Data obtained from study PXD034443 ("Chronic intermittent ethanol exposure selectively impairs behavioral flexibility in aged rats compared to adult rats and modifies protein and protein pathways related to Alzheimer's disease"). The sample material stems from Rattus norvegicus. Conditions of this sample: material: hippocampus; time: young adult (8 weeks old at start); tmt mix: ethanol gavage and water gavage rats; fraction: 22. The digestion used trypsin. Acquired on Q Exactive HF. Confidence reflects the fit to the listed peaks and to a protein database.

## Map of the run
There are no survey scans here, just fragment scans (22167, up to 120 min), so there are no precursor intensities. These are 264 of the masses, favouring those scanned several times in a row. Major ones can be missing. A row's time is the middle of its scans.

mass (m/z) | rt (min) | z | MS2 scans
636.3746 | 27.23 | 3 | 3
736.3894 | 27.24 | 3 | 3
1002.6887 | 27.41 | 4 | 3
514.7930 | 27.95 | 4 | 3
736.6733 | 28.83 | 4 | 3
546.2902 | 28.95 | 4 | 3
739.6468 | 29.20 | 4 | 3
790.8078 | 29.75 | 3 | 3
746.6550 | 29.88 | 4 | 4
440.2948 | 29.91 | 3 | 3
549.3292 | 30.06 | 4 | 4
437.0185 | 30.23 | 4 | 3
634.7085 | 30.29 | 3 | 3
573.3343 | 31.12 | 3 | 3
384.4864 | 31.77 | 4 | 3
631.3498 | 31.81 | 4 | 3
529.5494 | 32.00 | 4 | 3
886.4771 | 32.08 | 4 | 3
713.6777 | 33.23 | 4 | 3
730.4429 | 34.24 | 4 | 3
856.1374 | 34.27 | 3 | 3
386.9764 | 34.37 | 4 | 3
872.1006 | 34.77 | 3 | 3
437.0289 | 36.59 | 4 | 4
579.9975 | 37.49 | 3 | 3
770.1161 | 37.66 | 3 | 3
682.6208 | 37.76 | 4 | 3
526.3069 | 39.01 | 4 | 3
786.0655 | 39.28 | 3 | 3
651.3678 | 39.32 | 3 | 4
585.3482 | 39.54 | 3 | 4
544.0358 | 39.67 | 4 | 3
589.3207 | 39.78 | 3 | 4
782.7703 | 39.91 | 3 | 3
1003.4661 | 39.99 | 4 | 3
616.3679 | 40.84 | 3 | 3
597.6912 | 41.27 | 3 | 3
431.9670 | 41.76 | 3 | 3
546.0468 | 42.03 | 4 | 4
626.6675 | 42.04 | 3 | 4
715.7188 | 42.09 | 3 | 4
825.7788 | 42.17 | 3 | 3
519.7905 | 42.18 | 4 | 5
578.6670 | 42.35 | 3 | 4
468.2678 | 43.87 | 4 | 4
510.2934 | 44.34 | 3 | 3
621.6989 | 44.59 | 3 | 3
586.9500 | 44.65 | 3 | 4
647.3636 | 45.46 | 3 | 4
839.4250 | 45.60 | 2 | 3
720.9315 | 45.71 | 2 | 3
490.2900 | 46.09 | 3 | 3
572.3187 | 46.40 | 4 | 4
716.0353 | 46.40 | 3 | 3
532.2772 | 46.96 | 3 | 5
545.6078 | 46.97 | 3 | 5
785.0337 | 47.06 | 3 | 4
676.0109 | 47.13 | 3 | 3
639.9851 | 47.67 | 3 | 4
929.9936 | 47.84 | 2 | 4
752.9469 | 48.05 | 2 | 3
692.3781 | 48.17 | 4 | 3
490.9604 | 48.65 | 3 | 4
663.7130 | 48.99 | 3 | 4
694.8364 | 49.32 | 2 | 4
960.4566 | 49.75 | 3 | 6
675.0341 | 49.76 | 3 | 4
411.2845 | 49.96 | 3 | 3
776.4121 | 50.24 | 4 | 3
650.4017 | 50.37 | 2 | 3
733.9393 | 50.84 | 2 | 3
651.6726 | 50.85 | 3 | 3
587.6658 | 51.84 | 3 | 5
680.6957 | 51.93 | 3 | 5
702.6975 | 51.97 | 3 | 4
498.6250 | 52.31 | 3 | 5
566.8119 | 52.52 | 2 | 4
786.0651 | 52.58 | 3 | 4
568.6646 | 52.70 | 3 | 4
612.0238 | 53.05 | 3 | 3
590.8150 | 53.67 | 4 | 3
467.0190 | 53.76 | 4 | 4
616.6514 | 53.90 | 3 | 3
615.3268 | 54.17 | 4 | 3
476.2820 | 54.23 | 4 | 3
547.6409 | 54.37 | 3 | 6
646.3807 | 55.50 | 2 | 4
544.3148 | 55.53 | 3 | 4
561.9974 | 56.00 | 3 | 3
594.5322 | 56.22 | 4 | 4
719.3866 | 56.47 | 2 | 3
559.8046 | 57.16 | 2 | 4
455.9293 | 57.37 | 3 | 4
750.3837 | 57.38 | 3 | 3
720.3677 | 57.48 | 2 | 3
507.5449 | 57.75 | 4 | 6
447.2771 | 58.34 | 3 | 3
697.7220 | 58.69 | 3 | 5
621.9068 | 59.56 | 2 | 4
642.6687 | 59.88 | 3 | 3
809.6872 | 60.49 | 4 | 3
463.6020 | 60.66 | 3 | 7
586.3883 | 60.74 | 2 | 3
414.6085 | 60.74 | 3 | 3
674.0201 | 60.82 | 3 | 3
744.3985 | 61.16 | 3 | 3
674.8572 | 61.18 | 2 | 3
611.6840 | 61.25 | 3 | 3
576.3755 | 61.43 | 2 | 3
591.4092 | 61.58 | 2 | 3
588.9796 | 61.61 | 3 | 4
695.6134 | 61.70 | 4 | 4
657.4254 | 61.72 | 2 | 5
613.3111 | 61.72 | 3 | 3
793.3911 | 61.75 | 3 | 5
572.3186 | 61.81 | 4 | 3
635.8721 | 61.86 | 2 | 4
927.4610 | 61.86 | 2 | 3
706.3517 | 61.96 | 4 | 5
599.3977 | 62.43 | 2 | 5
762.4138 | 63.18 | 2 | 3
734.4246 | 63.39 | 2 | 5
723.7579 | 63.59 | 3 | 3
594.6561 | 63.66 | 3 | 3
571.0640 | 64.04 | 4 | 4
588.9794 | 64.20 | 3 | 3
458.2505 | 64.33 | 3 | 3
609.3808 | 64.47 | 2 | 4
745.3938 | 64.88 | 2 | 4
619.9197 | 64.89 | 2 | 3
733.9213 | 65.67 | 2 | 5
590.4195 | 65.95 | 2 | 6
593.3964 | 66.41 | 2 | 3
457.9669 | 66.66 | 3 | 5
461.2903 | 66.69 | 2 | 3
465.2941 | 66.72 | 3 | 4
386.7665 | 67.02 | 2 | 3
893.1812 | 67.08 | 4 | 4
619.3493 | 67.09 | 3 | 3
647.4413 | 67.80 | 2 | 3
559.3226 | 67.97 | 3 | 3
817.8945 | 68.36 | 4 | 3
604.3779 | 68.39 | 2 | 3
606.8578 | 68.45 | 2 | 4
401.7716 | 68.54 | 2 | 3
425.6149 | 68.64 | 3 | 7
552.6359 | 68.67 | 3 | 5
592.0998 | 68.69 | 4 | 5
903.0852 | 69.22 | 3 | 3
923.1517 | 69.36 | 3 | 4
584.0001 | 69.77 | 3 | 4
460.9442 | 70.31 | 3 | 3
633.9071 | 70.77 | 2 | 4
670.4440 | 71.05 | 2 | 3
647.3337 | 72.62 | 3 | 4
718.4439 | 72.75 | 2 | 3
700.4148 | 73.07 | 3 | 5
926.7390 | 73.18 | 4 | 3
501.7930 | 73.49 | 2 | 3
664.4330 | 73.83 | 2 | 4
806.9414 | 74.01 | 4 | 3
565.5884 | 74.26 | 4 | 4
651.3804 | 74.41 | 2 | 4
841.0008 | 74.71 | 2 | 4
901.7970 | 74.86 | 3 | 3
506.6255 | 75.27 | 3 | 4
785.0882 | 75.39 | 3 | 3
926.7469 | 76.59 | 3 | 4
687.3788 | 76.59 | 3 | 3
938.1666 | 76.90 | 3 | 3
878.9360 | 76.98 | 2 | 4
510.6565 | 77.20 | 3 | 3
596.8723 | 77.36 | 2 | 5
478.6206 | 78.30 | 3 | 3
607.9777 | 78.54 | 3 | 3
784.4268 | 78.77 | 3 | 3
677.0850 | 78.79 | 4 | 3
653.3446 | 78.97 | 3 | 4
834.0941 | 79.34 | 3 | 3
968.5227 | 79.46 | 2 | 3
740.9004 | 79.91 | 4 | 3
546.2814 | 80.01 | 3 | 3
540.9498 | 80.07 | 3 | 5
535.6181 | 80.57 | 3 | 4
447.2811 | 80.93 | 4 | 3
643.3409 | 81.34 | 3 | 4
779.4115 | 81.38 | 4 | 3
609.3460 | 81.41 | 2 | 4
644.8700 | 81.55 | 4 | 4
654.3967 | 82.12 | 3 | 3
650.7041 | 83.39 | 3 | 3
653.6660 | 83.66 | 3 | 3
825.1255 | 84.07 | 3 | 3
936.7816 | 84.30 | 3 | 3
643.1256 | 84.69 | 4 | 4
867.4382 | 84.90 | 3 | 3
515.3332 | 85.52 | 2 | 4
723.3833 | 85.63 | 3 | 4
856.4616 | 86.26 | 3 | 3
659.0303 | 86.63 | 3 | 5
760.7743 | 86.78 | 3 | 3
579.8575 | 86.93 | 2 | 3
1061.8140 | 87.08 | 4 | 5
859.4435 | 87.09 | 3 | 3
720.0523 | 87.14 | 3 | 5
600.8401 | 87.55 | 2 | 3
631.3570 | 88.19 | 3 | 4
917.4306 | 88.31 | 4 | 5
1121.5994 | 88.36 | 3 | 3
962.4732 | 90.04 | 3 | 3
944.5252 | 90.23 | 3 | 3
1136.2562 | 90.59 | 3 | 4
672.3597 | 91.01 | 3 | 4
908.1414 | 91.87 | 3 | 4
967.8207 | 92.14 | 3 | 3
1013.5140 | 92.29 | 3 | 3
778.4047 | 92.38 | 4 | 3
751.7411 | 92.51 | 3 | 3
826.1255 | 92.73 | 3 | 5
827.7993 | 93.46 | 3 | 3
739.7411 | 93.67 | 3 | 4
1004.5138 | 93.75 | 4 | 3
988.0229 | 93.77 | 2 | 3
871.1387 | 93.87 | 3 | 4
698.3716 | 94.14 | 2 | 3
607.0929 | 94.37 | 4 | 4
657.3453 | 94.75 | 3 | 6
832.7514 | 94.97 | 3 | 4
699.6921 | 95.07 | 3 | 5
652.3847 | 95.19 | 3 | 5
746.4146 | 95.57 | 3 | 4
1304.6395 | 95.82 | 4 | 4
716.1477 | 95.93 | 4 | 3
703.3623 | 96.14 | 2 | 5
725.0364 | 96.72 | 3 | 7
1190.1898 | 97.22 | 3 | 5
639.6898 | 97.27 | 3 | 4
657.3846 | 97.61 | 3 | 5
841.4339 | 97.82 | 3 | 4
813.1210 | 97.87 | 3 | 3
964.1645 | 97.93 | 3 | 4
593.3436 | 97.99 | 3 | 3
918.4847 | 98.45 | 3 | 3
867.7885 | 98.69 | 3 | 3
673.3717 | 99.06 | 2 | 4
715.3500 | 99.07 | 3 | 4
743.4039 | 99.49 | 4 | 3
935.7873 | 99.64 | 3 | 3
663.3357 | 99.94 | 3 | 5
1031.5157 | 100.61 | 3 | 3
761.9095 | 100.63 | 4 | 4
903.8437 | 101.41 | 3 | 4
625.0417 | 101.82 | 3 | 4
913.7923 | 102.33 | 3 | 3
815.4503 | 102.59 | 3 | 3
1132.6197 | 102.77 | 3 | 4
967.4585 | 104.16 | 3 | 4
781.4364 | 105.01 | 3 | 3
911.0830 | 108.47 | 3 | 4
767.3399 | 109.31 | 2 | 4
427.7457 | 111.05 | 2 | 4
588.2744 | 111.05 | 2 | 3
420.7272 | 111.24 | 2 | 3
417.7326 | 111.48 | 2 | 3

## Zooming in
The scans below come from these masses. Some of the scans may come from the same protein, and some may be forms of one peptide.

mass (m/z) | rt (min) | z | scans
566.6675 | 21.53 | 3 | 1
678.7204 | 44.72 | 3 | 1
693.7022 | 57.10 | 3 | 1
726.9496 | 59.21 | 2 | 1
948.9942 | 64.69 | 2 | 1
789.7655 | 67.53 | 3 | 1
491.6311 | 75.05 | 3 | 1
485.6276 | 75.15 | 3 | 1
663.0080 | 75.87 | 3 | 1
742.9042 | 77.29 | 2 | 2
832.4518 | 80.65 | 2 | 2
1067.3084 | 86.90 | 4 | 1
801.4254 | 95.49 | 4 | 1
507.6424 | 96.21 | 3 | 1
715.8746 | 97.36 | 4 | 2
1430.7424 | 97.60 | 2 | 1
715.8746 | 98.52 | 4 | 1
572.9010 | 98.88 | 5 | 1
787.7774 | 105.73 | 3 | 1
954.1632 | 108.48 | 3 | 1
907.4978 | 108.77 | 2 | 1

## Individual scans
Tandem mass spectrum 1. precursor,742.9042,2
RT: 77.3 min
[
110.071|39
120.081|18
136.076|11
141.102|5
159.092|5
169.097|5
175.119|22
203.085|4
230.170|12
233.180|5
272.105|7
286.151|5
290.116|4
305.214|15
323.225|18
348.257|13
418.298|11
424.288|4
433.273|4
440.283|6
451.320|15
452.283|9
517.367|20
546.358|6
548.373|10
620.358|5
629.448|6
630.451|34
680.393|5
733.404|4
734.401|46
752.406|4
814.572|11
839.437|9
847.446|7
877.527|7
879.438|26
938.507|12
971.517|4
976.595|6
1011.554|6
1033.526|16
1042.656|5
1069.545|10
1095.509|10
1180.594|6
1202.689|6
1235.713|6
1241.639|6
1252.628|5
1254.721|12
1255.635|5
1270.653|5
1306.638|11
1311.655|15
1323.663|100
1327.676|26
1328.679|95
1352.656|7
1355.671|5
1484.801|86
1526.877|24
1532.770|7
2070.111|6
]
Matched peaks:
| m/z | ion |
|---|---|
| 175.119 | y1 |
| 733.404 | y6 |
| 847.446 | y7 |
| 1033.526 | y8 |
| 452.283 | b1 |
| 752.406 | b3 |
| 839.437 | b4 |
| 938.507 | b5 |
| 1069.545 | b6 |
| 286.151 | y2-NH3 |
| 620.358 | b2-H2O |
| 424.288 | a1 |
| 1484.801 | parent |
| 120.081 | imm(F) |
| 159.092 | imm(W) |
| 305.214 | intact tag |
Peptide call: [+304.2071]-FWNSVMIQR
Estimated confidence: near certain

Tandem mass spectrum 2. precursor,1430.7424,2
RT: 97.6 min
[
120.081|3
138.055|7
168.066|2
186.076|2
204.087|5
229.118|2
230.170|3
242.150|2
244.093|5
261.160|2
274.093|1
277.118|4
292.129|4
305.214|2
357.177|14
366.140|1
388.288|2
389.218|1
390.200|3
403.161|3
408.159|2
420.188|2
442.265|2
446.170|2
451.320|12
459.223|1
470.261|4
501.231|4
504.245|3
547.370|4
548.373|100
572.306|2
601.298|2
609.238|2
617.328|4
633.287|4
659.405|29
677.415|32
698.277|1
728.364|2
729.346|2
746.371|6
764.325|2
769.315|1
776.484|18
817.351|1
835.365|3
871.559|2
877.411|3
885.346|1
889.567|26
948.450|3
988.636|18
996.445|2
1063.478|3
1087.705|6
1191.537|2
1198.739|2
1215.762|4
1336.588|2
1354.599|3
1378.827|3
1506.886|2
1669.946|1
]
Matched peaks:
| m/z | ion |
|---|---|
| 451.320 | y1 |
| 548.373 | y2 |
| 677.415 | y3 |
| 776.484 | y4 |
| 889.567 | y5 |
| 988.636 | y6 |
| 1087.705 | y7 |
| 1215.762 | y8 |
| 1378.827 | y9 |
| 1506.886 | y10 |
| 1669.946 | y11 |
| 229.118 | b2 |
| 357.177 | b3 |
| 470.261 | b4 |
| 617.328 | b5 |
| 746.371 | b6 |
| 877.411 | b7 |
| 948.450 | b8 |
| 1063.478 | b9 |
| 1191.537 | b10 |
| 1354.599 | b11 |
| 659.405 | y3-H2O |
| 871.559 | y5-H2O |
| 1198.739 | y8-NH3 |
| 728.364 | b6-H2O |
| 729.346 | b6-NH3 |
| 1336.588 | b11-H2O |
| 442.265 | a4 |
| 242.150 | int(QL) |
| 244.093 | int(DQ) |
| 261.160 | int(LF) |
| 277.118 | int(FE) |
| 292.129 | int(QY) |
| 389.218 | int(QLF) |
| 390.200 | int(LFE) |
| 408.159 | int(FEM) |
| 420.188 | int(QYQ) |
| 446.170 | int(MADQ) |
| 504.245 | int(DQLF) |
| 120.081 | imm(F) |
| 305.214 | intact tag |
Peptide call: LDQLFEMADQYQYQVVLVEPK[+304.2071]
Estimated confidence: near certain

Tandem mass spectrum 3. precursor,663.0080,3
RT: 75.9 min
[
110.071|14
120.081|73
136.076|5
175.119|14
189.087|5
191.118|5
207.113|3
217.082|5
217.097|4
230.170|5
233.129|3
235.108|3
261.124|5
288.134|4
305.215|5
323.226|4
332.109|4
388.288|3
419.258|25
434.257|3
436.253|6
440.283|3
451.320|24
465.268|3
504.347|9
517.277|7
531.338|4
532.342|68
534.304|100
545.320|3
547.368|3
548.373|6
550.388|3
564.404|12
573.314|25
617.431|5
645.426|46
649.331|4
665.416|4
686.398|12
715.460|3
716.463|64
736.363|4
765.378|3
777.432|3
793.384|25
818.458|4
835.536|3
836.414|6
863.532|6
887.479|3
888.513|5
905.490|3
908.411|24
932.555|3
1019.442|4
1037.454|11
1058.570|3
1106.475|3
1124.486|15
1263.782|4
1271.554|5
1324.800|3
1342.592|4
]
Matched peaks:
| m/z | ion |
|---|---|
| 175.119 | y1 |
| 534.304 | y4 |
| 649.331 | y5 |
| 736.363 | y6 |
| 793.384 | y7 |
| 908.411 | y8 |
| 1037.454 | y9 |
| 1124.486 | y10 |
| 1271.554 | y11 |
| 1342.592 | y12 |
| 419.258 | b1 |
| 532.342 | b2 |
| 645.426 | b3 |
| 716.463 | b4 |
| 863.532 | b5 |
| 517.277 | y4-NH3 |
| 1019.442 | y9-H2O |
| 1106.475 | y10-H2O |
| 932.555 | b6-H2O |
| 504.347 | a2 |
| 617.431 | a3 |
| 835.536 | a5 |
| 189.087 | int(SE-CO) |
| 207.113 | int(FS-CO) |
| 217.082 | int(SE) |
| 217.097 | int(FS-H2O) |
| 233.129 | int(PY-CO) |
| 235.108 | int(FS) |
| 261.124 | int(PY) |
| 332.109 | int(SED) |
| 120.081 | imm(F) |
| 136.076 | imm(Y) |
| 305.215 | intact tag |
Peptide call: [+304.2071]-NLIAFSEDGSDPYVR
Estimated confidence: near certain

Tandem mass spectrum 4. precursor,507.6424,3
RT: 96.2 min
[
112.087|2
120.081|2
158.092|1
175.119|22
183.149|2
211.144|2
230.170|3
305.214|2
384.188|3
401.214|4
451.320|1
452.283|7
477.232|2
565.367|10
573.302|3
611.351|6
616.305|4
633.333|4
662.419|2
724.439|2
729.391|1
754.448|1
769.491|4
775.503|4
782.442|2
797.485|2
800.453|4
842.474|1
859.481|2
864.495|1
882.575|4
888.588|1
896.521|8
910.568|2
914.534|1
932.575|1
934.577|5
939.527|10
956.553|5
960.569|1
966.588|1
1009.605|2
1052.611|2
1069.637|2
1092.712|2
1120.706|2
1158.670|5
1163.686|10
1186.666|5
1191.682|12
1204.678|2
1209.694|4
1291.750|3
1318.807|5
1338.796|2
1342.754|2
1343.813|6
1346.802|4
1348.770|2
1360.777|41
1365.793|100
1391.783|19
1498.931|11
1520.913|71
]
Matched peaks: none
Peptide call: unidentified

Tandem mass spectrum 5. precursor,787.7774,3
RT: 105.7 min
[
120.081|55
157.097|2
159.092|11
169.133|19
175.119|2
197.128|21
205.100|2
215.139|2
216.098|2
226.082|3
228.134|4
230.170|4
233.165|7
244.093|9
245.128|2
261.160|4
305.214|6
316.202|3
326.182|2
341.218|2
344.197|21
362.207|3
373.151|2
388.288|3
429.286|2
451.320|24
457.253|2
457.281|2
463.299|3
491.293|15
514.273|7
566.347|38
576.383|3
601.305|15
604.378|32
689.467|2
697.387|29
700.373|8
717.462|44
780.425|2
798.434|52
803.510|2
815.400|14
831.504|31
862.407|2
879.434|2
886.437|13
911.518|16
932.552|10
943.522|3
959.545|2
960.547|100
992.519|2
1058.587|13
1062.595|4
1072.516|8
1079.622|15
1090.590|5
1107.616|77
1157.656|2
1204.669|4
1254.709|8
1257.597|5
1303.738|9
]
Matched peaks:
| m/z | ion |
|---|---|
| 451.320 | y1 |
| 566.347 | y2 |
| 697.387 | y3 |
| 798.434 | y4 |
| 911.518 | y5 |
| 1058.587 | y6 |
| 1157.656 | y7 |
| 1254.709 | y8 |
| 491.293 | b1 |
| 604.378 | b2 |
| 717.462 | b3 |
| 831.504 | b4 |
| 960.547 | b5 |
| 1107.616 | b6 |
| 1204.669 | b7 |
| 1303.738 | b8 |
| 780.425 | y4-H2O |
| 943.522 | b5-NH3 |
| 1090.590 | b6-NH3 |
| 463.299 | a1 |
| 576.383 | a2 |
| 689.467 | a3 |
| 803.510 | a4 |
| 932.552 | a5 |
| 1079.622 | a6 |
| 169.133 | int(PV-CO) |
| 197.128 | int(PV) |
| 215.139 | int(IT) |
| 216.098 | int(NE-CO) |
| 226.082 | int(NE-H2O) |
| 228.134 | int(LN) |
| 233.165 | int(FI-CO) |
| 244.093 | int(NE) |
| 245.128 | int(FP) |
| 261.160 | int(FI) |
| 341.218 | int(LLN) |
| 344.197 | int(FPV) |
| 362.207 | int(FIT) |
| 457.281 | int(PVFI) |
| 120.081 | imm(F) |
| 159.092 | imm(W) |
| 305.214 | intact tag |
Peptide call: [+304.2071]-WLLNEFPVFITMDK[+304.2071]
Estimated confidence: near certain

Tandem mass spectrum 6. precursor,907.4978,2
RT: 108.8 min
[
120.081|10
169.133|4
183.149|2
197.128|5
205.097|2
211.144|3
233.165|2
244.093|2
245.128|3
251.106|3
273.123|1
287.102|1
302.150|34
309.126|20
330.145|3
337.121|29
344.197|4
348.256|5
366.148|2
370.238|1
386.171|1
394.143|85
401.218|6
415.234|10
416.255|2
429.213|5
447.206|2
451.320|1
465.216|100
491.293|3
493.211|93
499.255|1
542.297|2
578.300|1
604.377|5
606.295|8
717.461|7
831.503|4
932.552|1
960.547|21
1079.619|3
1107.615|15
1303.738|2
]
Relative to scan 5, the neutral mass is about 547.33 Da lighter. Recurring here: that scan's b1, b2, b3, b4, b5, b6 and b8. Shifted by that mass: that scan's y4 to 251.106 (y2 here).
Matched peaks:
| m/z | ion |
|---|---|
| 251.106 | y2 |
| 491.293 | b1 |
| 604.377 | b2 |
| 717.461 | b3 |
| 831.503 | b4 |
| 960.547 | b5 |
| 1107.615 | b6 |
| 1303.738 | b8 |
| 932.552 | a5 |
| 1079.619 | a6 |
| 120.081 | imm(F) |
Peptide call: [+304.2071]-WLLNEFPVFITM
Estimated confidence: very likely

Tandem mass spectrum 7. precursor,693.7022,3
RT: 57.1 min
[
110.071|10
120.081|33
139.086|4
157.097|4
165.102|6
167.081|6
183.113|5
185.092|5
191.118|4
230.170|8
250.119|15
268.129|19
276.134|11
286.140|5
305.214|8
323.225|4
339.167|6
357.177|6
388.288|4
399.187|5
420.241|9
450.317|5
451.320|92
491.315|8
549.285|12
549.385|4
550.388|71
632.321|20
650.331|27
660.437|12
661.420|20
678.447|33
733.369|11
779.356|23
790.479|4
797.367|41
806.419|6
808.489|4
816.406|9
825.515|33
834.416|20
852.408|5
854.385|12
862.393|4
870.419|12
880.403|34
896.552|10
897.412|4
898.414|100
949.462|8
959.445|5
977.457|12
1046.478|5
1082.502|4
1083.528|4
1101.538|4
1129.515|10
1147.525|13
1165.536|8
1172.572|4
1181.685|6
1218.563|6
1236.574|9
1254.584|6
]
Matched peaks:
| m/z | ion |
|---|---|
| 451.320 | y1 |
| 550.388 | y2 |
| 678.447 | y3 |
| 825.515 | y4 |
| 896.552 | y5 |
| 1181.685 | y8 |
| 420.241 | b1 |
| 549.285 | b2 |
| 650.331 | b3 |
| 797.367 | b4 |
| 898.414 | b5 |
| 1082.502 | b7 |
| 1254.584 | b9 |
| 660.437 | y3-H2O |
| 661.420 | y3-NH3 |
| 808.489 | y4-NH3 |
| 632.321 | b3-H2O |
| 733.369 | b4-CH4SO |
| 779.356 | b4-H2O |
| 834.416 | b5-CH4SO |
| 880.403 | b5-H2O |
| 977.457 | b6-H2O |
| 1165.536 | b8-H2O |
| 1236.574 | b9-H2O |
| 870.419 | a5 |
| 157.097 | int(PS-CO) |
| 167.081 | int(PS-H2O) |
| 185.092 | int(PS) |
| 268.129 | int(TPS-H2O) |
| 276.134 | int(FQ) |
| 286.140 | int(TPS) |
| 357.177 | int(PSTA) |
| 120.081 | imm(F) |
| 305.214 | intact tag |
Peptide call: [+304.2071]-DETM[+15.9949]TPSTAFQVK[+304.2071]
Estimated confidence: near certain

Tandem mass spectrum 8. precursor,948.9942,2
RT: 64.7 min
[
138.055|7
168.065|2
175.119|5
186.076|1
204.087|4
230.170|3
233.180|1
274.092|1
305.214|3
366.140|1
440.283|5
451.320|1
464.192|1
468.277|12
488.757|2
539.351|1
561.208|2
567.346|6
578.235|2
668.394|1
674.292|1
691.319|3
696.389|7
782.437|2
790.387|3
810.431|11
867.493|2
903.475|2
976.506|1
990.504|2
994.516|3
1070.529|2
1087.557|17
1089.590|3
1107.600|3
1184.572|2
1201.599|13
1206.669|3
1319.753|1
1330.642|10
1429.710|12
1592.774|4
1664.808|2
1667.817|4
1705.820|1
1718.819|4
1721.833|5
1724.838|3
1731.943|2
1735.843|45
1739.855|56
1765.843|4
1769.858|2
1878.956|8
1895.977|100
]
Matched peaks:
| m/z | ion |
|---|---|
| 175.119 | y1 |
| 464.192 | y3 |
| 578.235 | y4 |
| 691.319 | y5 |
| 790.387 | y6 |
| 903.475 | y7 |
| 990.504 | y8 |
| 1087.557 | y9 |
| 1201.599 | y10 |
| 1330.642 | y11 |
| 1429.710 | y12 |
| 468.277 | b1 |
| 567.346 | b2 |
| 696.389 | b3 |
| 810.431 | b4 |
| 994.516 | b6 |
| 1107.600 | b7 |
| 1206.669 | b8 |
| 1319.753 | b9 |
| 561.208 | y4-NH3 |
| 674.292 | y5-NH3 |
| 1070.529 | y9-NH3 |
| 1184.572 | y10-NH3 |
| 976.506 | b6-H2O |
| 1089.590 | b7-H2O |
| 440.283 | a1 |
| 539.351 | a2 |
| 668.394 | a3 |
| 782.437 | a4 |
| 305.214 | intact tag |
Peptide call: [+304.2071]-YVENPSLVLNC[+57.0215]ER
Estimated confidence: near certain

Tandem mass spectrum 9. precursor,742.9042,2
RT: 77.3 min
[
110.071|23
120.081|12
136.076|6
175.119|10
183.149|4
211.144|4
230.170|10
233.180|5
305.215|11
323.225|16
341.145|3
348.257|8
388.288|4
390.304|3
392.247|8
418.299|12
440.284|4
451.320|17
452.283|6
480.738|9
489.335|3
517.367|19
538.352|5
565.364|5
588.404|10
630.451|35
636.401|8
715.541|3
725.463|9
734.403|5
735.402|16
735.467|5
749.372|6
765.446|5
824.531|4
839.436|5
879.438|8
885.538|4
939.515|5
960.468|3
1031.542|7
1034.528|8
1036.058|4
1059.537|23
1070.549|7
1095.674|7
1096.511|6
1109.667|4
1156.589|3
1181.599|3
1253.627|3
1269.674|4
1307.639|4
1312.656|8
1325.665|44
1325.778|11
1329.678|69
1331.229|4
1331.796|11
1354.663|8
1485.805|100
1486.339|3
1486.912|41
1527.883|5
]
Same precursor as scan 1 and at about the same time. Recurring here: that scan's b1, b4 and y1.
Matched peaks:
| m/z | ion |
|---|---|
| 175.119 | y1 |
| 452.283 | b1 |
| 839.436 | b4 |
| 734.403 | parent-NH3++ |
| 120.081 | imm(F) |
| 305.215 | intact tag |
Peptide call: [+304.2071]-FWNSVMIQR
Estimated confidence: very likely

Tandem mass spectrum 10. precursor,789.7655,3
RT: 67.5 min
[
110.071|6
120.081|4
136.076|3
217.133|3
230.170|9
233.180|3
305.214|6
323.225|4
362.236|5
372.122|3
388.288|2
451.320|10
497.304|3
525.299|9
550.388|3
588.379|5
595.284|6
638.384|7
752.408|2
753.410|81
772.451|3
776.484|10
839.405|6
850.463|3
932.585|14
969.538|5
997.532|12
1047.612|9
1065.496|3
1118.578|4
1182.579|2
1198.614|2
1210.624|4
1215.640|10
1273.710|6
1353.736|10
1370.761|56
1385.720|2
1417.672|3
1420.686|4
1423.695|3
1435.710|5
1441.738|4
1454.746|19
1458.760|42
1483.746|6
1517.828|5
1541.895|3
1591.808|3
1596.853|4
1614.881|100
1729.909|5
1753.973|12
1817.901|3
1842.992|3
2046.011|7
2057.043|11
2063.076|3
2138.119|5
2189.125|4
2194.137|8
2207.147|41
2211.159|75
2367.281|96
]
Matched peaks:
| m/z | ion |
|---|---|
| 451.320 | y1 |
| 550.388 | y2 |
| 776.484 | y4 |
| 932.585 | y5 |
| 1047.612 | y6 |
| 1273.710 | y8 |
| 1370.761 | y9 |
| 1517.828 | y10 |
| 1614.881 | y11 |
| 1729.909 | y12 |
| 1842.992 | y13 |
| 362.236 | b1 |
| 525.299 | b2 |
| 638.384 | b3 |
| 753.410 | b4 |
| 850.463 | b5 |
| 997.532 | b6 |
| 1435.710 | b10 |
| 1591.808 | b11 |
| 1817.901 | b13 |
| 1353.736 | y9-NH3 |
| 497.304 | a2 |
| 969.538 | a6 |
| 2367.281 | parent |
| 595.284 | int(PPEDR) |
| 120.081 | imm(F) |
| 136.076 | imm(Y) |
| 305.214 | intact tag |
Peptide call: [+304.2071]-GYLDPFPPEDRPEVK[+304.2071]
Estimated confidence: near certain

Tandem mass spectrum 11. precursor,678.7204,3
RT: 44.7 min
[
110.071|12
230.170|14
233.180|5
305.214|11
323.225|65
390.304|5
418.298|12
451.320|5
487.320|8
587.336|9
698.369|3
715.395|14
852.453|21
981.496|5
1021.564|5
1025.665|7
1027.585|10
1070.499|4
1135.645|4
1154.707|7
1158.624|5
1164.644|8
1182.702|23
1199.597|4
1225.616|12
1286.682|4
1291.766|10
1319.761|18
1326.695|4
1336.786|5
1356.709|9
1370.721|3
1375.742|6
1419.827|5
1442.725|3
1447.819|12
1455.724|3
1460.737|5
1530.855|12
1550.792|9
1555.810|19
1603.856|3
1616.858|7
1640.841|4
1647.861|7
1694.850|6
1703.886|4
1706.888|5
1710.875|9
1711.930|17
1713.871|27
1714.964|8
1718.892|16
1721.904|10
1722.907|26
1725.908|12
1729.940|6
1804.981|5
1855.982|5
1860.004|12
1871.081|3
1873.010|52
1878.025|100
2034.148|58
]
Matched peaks: none
Peptide call: none found

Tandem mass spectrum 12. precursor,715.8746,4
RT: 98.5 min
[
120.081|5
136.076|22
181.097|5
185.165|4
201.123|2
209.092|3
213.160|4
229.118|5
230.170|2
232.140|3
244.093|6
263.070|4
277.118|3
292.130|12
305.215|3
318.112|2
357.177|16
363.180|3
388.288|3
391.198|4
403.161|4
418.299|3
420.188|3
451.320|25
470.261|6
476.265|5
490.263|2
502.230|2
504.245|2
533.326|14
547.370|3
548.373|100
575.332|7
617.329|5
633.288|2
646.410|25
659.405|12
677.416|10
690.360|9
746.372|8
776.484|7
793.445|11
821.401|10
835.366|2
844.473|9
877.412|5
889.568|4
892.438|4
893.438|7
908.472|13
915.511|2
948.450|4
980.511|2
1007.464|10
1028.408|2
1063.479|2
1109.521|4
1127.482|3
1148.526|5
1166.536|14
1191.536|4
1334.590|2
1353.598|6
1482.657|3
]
The same neutral mass as scan 2, in a different charge state. The peaks in common include that scan's b8, b9, b10, y1, y2, y3, y4 and y5.
Matched peaks:
| m/z | ion |
|---|---|
| 451.320 | y1 |
| 548.373 | y2 |
| 677.416 | y3 |
| 776.484 | y4 |
| 889.568 | y5 |
| 229.118 | b2 |
| 357.177 | b3 |
| 470.261 | b4 |
| 617.329 | b5 |
| 746.372 | b6 |
| 877.412 | b7 |
| 948.450 | b8 |
| 1063.479 | b9 |
| 1191.536 | b10 |
| 1482.657 | b12 |
| 659.405 | y3-H2O |
| 201.123 | a2 |
| 185.165 | int(VL-CO) |
| 213.160 | int(VL) |
| 244.093 | int(DQ) |
| 277.118 | int(FE) |
| 292.130 | int(QY) |
| 318.112 | int(MAD) |
| 391.198 | int(YQV) |
| 420.188 | int(QYQ) |
| 490.263 | int(YQVV) |
| 504.245 | int(DQLF) |
| 120.081 | imm(F) |
| 136.076 | imm(Y) |
| 305.215 | intact tag |
Peptide call: LDQLFEMADQYQYQVVLVEPK[+304.2071]
Estimated confidence: near certain

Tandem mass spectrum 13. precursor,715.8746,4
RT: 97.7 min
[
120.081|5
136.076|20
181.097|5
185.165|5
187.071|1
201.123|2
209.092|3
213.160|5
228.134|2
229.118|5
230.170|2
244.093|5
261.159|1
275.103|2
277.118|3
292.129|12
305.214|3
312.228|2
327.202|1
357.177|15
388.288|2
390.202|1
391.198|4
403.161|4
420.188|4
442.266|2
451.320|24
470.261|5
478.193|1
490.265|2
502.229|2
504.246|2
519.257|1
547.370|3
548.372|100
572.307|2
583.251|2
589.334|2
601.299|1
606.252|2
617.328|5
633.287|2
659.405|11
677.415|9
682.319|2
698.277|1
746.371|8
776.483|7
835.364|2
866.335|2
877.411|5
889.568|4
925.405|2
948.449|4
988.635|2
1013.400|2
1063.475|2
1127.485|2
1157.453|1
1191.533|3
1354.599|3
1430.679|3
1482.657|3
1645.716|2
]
The same precursor as scan 12. Recurring here: scan 12's b9, b10, b12, y1, y2, y3, y4 and y5.
Matched peaks:
| m/z | ion |
|---|---|
| 451.320 | y1 |
| 548.372 | y2 |
| 677.415 | y3 |
| 776.483 | y4 |
| 889.568 | y5 |
| 988.635 | y6 |
| 229.118 | b2 |
| 357.177 | b3 |
| 470.261 | b4 |
| 617.328 | b5 |
| 746.371 | b6 |
| 877.411 | b7 |
| 948.449 | b8 |
| 1063.475 | b9 |
| 1191.533 | b10 |
| 1354.599 | b11 |
| 1482.657 | b12 |
| 1645.716 | b13 |
| 659.405 | y3-H2O |
| 201.123 | a2 |
| 442.266 | a4 |
| 589.334 | a5 |
| 185.165 | int(VL-CO) |
| 187.071 | int(AD) |
| 213.160 | int(VL) |
| 228.134 | int(QV) |
| 244.093 | int(DQ) |
| 261.159 | int(LF) |
| 277.118 | int(FE) |
| 292.129 | int(QY) |
| 312.228 | int(VVL) |
| 327.202 | int(QVV) |
| 390.202 | int(LFE) |
| 391.198 | int(YQV) |
| 420.188 | int(QYQ) |
| 478.193 | int(ADQY) |
| 490.265 | int(YQVV) |
| 504.246 | int(DQLF) |
| 519.257 | int(QYQV) |
| 583.251 | int(QYQY) |
| 120.081 | imm(F) |
| 136.076 | imm(Y) |
| 305.214 | intact tag |
Peptide call: LDQLFEMADQYQYQVVLVEPK[+304.2071]
Estimated confidence: near certain

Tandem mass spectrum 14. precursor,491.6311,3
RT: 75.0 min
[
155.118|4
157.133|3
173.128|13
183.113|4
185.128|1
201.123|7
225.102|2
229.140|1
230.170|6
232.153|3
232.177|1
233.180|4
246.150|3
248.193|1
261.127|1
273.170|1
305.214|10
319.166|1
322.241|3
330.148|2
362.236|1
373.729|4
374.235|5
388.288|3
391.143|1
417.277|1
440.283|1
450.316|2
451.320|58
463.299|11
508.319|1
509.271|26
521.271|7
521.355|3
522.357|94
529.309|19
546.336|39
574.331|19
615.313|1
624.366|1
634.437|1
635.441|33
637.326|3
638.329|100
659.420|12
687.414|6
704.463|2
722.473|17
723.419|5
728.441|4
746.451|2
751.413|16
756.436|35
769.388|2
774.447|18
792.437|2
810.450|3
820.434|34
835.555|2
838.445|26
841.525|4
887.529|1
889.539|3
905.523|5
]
Matched peaks:
| m/z | ion |
|---|---|
| 451.320 | y1 |
| 522.357 | y2 |
| 635.441 | y3 |
| 722.473 | y4 |
| 835.555 | y5 |
| 638.329 | b2 |
| 751.413 | b3 |
| 838.445 | b4 |
| 704.463 | y4-H2O |
| 574.331 | b2-CH4SO |
| 687.414 | b3-CH4SO |
| 774.447 | b4-CH4SO |
| 820.434 | b4-H2O |
| 887.529 | b5-CH4SO |
| 463.299 | a1 |
| 723.419 | a3 |
| 810.450 | a4 |
| 157.133 | int(LA-CO) |
| 173.128 | int(LS-CO) |
| 183.113 | int(LS-H2O) |
| 185.128 | int(LA) |
| 201.123 | int(LS) |
| 261.127 | int(M[+15.9949]L) |
| 305.214 | intact tag |
Peptide call: [+304.2071]-WM[+15.9949]LSLAK[+304.2071]
Estimated confidence: near certain

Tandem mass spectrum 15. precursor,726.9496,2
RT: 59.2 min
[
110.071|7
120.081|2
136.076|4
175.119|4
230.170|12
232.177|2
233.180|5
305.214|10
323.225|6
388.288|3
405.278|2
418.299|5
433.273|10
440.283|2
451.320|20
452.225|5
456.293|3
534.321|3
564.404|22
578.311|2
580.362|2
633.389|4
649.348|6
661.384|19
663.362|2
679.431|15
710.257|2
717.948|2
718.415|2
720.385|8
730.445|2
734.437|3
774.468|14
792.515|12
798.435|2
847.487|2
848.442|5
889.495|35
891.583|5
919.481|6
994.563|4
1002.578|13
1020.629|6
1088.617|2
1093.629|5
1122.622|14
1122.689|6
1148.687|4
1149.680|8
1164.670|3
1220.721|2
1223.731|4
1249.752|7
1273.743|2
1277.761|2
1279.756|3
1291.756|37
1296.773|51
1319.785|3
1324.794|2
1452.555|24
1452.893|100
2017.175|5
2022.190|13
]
Matched peaks:
| m/z | ion |
|---|---|
| 451.320 | y1 |
| 564.404 | y2 |
| 679.431 | y3 |
| 792.515 | y4 |
| 891.583 | y5 |
| 1020.629 | y6 |
| 433.273 | b1 |
| 661.384 | b3 |
| 774.468 | b4 |
| 889.495 | b5 |
| 1002.578 | b6 |
| 405.278 | a1 |
| 534.321 | a2 |
| 633.389 | a3 |
| 717.948 | parent-H2O++ |
| 1452.893 | parent |
| 305.214 | intact tag |
Peptide call: [+304.2071]-QEVIDIK[+304.2071]
Estimated confidence: near certain

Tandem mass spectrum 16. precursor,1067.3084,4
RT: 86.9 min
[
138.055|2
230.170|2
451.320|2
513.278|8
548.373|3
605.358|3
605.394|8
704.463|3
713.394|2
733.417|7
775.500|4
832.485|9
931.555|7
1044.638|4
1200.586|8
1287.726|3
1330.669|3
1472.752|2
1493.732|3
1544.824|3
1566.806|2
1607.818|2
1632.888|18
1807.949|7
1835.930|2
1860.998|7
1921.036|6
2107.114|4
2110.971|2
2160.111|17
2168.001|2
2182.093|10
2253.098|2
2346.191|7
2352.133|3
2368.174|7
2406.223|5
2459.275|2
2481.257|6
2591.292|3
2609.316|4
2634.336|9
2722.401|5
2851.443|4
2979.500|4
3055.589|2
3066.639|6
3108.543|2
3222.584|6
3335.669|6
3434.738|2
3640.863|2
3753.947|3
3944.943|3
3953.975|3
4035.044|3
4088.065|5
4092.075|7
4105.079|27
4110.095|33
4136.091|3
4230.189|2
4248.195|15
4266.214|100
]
Matched peaks: none
Peptide call: no peptide assigned

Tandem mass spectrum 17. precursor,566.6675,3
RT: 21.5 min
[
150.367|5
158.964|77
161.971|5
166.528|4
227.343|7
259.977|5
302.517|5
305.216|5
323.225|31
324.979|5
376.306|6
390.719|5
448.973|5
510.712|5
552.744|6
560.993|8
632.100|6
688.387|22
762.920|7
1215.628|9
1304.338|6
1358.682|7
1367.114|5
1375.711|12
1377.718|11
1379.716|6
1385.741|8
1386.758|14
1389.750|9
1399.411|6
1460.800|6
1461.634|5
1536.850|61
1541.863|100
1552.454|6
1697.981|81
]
Matched peaks: none
Peptide call: none found

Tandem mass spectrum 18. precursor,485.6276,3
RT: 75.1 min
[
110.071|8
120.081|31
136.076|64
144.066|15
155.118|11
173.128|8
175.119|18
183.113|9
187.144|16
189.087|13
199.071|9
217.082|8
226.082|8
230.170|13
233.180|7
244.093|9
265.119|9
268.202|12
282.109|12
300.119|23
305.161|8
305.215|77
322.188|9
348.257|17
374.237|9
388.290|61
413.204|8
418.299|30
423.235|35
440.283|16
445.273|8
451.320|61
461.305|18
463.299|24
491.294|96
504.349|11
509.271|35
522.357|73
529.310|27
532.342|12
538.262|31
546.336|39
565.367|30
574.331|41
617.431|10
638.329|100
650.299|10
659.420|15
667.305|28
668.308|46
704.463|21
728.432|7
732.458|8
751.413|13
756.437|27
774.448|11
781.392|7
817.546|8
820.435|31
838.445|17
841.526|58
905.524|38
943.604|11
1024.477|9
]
Matched peaks: none
Peptide call: unassigned

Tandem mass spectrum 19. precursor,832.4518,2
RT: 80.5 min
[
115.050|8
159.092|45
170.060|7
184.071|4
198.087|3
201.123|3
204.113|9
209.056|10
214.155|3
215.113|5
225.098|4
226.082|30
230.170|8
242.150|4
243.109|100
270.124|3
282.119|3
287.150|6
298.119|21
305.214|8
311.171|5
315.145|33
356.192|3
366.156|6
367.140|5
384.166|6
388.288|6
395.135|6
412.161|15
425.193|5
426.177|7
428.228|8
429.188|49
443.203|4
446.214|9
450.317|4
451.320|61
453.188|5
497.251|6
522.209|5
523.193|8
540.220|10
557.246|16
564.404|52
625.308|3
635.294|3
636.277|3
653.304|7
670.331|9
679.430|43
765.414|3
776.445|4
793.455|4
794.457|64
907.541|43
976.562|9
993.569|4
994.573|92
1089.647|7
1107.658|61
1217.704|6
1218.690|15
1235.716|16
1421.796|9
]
Matched peaks:
| m/z | ion |
|---|---|
| 451.320 | y1 |
| 564.404 | y2 |
| 679.430 | y3 |
| 794.457 | y4 |
| 907.541 | y5 |
| 994.573 | y6 |
| 1107.658 | y7 |
| 1235.716 | y8 |
| 1421.796 | y9 |
| 243.109 | b2 |
| 429.188 | b3 |
| 557.246 | b4 |
| 670.331 | b5 |
| 776.445 | y4-H2O |
| 976.562 | y6-H2O |
| 1089.647 | y7-H2O |
| 1217.704 | y8-H2O |
| 1218.690 | y8-NH3 |
| 225.098 | b2-H2O |
| 226.082 | b2-NH3 |
| 412.161 | b3-NH3 |
| 540.220 | b4-NH3 |
| 653.304 | b5-NH3 |
| 215.113 | a2 |
| 201.123 | int(LS) |
| 214.155 | int(QL-CO) |
| 242.150 | int(QL) |
| 287.150 | int(QW-CO) |
| 315.145 | int(QW) |
| 428.228 | int(WQL) |
| 443.203 | int(QWQ) |
| 159.092 | imm(W) |
| 305.214 | intact tag |
Peptide call: NQWQLSLDDLK[+304.2071]
Estimated confidence: near certain

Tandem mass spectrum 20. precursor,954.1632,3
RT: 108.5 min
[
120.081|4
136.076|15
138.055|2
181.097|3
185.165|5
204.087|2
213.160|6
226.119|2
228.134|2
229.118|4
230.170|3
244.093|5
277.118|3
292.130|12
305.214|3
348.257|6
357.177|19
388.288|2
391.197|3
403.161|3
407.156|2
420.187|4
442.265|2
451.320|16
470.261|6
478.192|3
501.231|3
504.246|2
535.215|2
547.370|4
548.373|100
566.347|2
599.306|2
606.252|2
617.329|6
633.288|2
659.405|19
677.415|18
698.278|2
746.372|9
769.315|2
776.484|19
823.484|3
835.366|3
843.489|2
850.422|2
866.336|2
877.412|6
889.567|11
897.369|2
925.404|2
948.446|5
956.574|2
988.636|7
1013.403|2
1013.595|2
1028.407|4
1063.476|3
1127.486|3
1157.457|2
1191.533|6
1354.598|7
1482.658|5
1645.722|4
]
The same neutral mass as scan 12, at another charge, but 10 min later. The peaks in common include scan 12's b9, b10, b12, y1, y2, y3, y4 and y5.
Matched peaks:
| m/z | ion |
|---|---|
| 451.320 | y1 |
| 548.373 | y2 |
| 677.415 | y3 |
| 776.484 | y4 |
| 889.567 | y5 |
| 988.636 | y6 |
| 229.118 | b2 |
| 357.177 | b3 |
| 470.261 | b4 |
| 617.329 | b5 |
| 746.372 | b6 |
| 877.412 | b7 |
| 948.446 | b8 |
| 1063.476 | b9 |
| 1191.533 | b10 |
| 1354.598 | b11 |
| 1482.658 | b12 |
| 1645.722 | b13 |
| 659.405 | y3-H2O |
| 442.265 | a4 |
| 185.165 | int(VL-CO) |
| 213.160 | int(VL) |
| 228.134 | int(QV) |
| 244.093 | int(DQ) |
| 277.118 | int(FE) |
| 292.130 | int(QY) |
| 391.197 | int(YQV) |
| 407.156 | int(DQY) |
| 420.187 | int(QYQ) |
| 478.192 | int(ADQY) |
| 504.246 | int(DQLF) |
| 535.215 | int(DQYQ) |
| 120.081 | imm(F) |
| 136.076 | imm(Y) |
| 305.214 | intact tag |
Peptide call: LDQLFEMADQYQYQVVLVEPK[+304.2071]
Estimated confidence: near certain

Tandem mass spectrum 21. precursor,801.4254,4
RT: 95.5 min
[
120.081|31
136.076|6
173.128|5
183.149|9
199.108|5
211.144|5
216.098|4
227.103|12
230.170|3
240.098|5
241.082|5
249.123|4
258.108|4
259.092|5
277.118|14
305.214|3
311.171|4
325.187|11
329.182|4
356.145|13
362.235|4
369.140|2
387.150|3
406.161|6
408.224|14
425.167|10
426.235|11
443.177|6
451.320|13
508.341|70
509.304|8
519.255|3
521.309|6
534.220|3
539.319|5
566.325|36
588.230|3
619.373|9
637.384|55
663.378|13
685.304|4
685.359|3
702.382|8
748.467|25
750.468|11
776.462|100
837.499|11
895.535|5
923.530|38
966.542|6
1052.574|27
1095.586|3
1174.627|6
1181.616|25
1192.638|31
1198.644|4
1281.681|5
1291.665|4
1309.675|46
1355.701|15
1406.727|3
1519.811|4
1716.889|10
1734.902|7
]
Matched peaks:
| m/z | ion |
|---|---|
| 451.320 | y1 |
| 508.341 | y2 |
| 637.384 | y3 |
| 750.468 | y4 |
| 837.499 | y5 |
| 966.542 | y6 |
| 1095.586 | y7 |
| 1192.638 | y8 |
| 1355.701 | y9 |
| 362.235 | b1 |
| 509.304 | b2 |
| 566.325 | b3 |
| 663.378 | b4 |
| 776.462 | b5 |
| 923.530 | b6 |
| 1052.574 | b7 |
| 1181.616 | b8 |
| 1309.675 | b9 |
| 1406.727 | b10 |
| 1519.811 | b11 |
| 1734.902 | b13 |
| 619.373 | y3-H2O |
| 1174.627 | y8-H2O |
| 1291.665 | b9-H2O |
| 1716.889 | b13-H2O |
| 748.467 | a5 |
| 895.535 | a6 |
| 1281.681 | a9 |
| 183.149 | int(PI-CO) |
| 199.108 | int(PE-CO) |
| 211.144 | int(PI) |
| 216.098 | int(NT) |
| 227.103 | int(PE) |
| 240.098 | int(EQ-H2O) |
| 241.082 | int(EE-H2O) |
| 249.123 | int(FE-CO) |
| 258.108 | int(EQ) |
| 259.092 | int(EE) |
| 277.118 | int(FE) |
| 311.171 | int(INT-H2O) |
| 325.187 | int(PIN) |
| 329.182 | int(INT) |
| 356.145 | int(PEE) |
| 369.140 | int(EEQ-H2O) |
| 387.150 | int(EEQ) |
| 406.161 | int(FEE) |
| 426.235 | int(PINT) |
| 443.177 | int(PEES) |
| 534.220 | int(FEEQ) |
| 539.319 | int(PINTI) |
| 685.304 | int(PEESLE) |
| 702.382 | int(PINTIY) |
| 120.081 | imm(F) |
| 136.076 | imm(Y) |
| 305.214 | intact tag |
Peptide call: [+304.2071]-GFGPIFEEQPINTIYPEESLEGK[+304.2071]
Estimated confidence: near certain

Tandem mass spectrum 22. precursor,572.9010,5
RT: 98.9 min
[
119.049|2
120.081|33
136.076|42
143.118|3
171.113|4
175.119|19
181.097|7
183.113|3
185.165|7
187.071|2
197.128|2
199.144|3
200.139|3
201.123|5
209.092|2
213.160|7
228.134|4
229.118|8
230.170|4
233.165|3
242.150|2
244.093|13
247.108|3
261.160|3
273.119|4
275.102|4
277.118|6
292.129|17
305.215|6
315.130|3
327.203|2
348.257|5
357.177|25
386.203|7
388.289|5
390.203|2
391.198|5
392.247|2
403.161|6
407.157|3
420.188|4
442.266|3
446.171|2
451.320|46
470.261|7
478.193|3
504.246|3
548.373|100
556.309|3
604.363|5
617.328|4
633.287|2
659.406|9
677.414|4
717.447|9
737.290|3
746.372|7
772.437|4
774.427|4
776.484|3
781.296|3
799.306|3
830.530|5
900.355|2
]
Same neutral mass as scan 12, at another charge and at about the same time. The peaks in common include that scan's b3, b4, b5, b6, y1, y2, y3 and y4.
Matched peaks:
| m/z | ion |
|---|---|
| 451.320 | y1 |
| 548.373 | y2 |
| 677.414 | y3 |
| 776.484 | y4 |
| 229.118 | b2 |
| 357.177 | b3 |
| 470.261 | b4 |
| 617.328 | b5 |
| 746.372 | b6 |
| 659.406 | y3-H2O |
| 201.123 | a2 |
| 442.266 | a4 |
| 185.165 | int(VL-CO) |
| 187.071 | int(AD) |
| 199.144 | int(VV) |
| 200.139 | int(QV-CO) |
| 213.160 | int(VL) |
| 228.134 | int(QV) |
| 233.165 | int(LF-CO) |
| 242.150 | int(QL) |
| 244.093 | int(DQ) |
| 261.160 | int(LF) |
| 277.118 | int(FE) |
| 292.129 | int(QY) |
| 315.130 | int(ADQ) |
| 327.203 | int(QVV) |
| 390.203 | int(LFE) |
| 391.198 | int(YQV) |
| 407.157 | int(DQY) |
| 420.188 | int(QYQ) |
| 446.171 | int(MADQ) |
| 478.193 | int(ADQY) |
| 504.246 | int(DQLF) |
| 120.081 | imm(F) |
| 136.076 | imm(Y) |
| 305.215 | intact tag |
Peptide call: LDQLFEMADQYQYQVVLVEPK[+304.2071]
Estimated confidence: very likely

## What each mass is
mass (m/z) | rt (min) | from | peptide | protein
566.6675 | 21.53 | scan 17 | unknown | -
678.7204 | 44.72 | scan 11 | unknown | -
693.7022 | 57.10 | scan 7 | [+304.2071]-DETM[+15.9949]TPSTAFQVK[+304.2071] | Cntn1
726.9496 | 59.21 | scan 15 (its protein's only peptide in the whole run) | [+304.2071]-QEVIDIK[+304.2071] | Erap1 (rests on one peptide)
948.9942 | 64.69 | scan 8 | [+304.2071]-YVENPSLVLNC[+57.0215]ER | Nup155
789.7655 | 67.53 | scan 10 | [+304.2071]-GYLDPFPPEDRPEVK[+304.2071] | Cntn1
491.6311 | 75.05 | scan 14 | [+304.2071]-WM[+15.9949]LSLAK[+304.2071] | Cnp
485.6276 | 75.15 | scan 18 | unknown | -
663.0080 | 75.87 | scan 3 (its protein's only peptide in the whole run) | [+304.2071]-NLIAFSEDGSDPYVR | Esyt2 (rests on one peptide)
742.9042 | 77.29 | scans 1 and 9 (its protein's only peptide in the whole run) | [+304.2071]-FWNSVMIQR | Chchd7 (rests on one peptide)
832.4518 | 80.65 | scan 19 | NQWQLSLDDLK[+304.2071] | Cnp
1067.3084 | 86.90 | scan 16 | unknown | -
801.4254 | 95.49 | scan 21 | [+304.2071]-GFGPIFEEQPINTIYPEESLEGK[+304.2071] | Cntn1
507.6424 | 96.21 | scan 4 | unknown | -
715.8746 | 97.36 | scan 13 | LDQLFEMADQYQYQVVLVEPK[+304.2071] | Cnp
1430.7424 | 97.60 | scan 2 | LDQLFEMADQYQYQVVLVEPK[+304.2071] | Cnp
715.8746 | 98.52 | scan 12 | LDQLFEMADQYQYQVVLVEPK[+304.2071] | Cnp
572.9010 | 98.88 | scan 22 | LDQLFEMADQYQYQVVLVEPK[+304.2071] | Cnp
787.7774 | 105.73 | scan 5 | [+304.2071]-WLLNEFPVFITMDK[+304.2071] | Cntn1
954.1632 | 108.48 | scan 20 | LDQLFEMADQYQYQVVLVEPK[+304.2071] | Cnp
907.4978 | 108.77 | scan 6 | [+304.2071]-WLLNEFPVFITM | Cntn1

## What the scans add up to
- Scans 2, 12, 13, 14, 19, 20 and 22: 3 peptides of 2',3'-cyclic-nucleotide 3'-phosphodiesterase (Cnp, P13233). These scans cover residues 130-150, 164-174 and 379-385 of its 420 residues.
- Scans 5, 6, 7, 10 and 21: 5 peptides of Contactin-1 (Cntn1, Q63198). These scans cover residues 38-60, 133-147, 172-185 and 773-785 of its 1021 residues.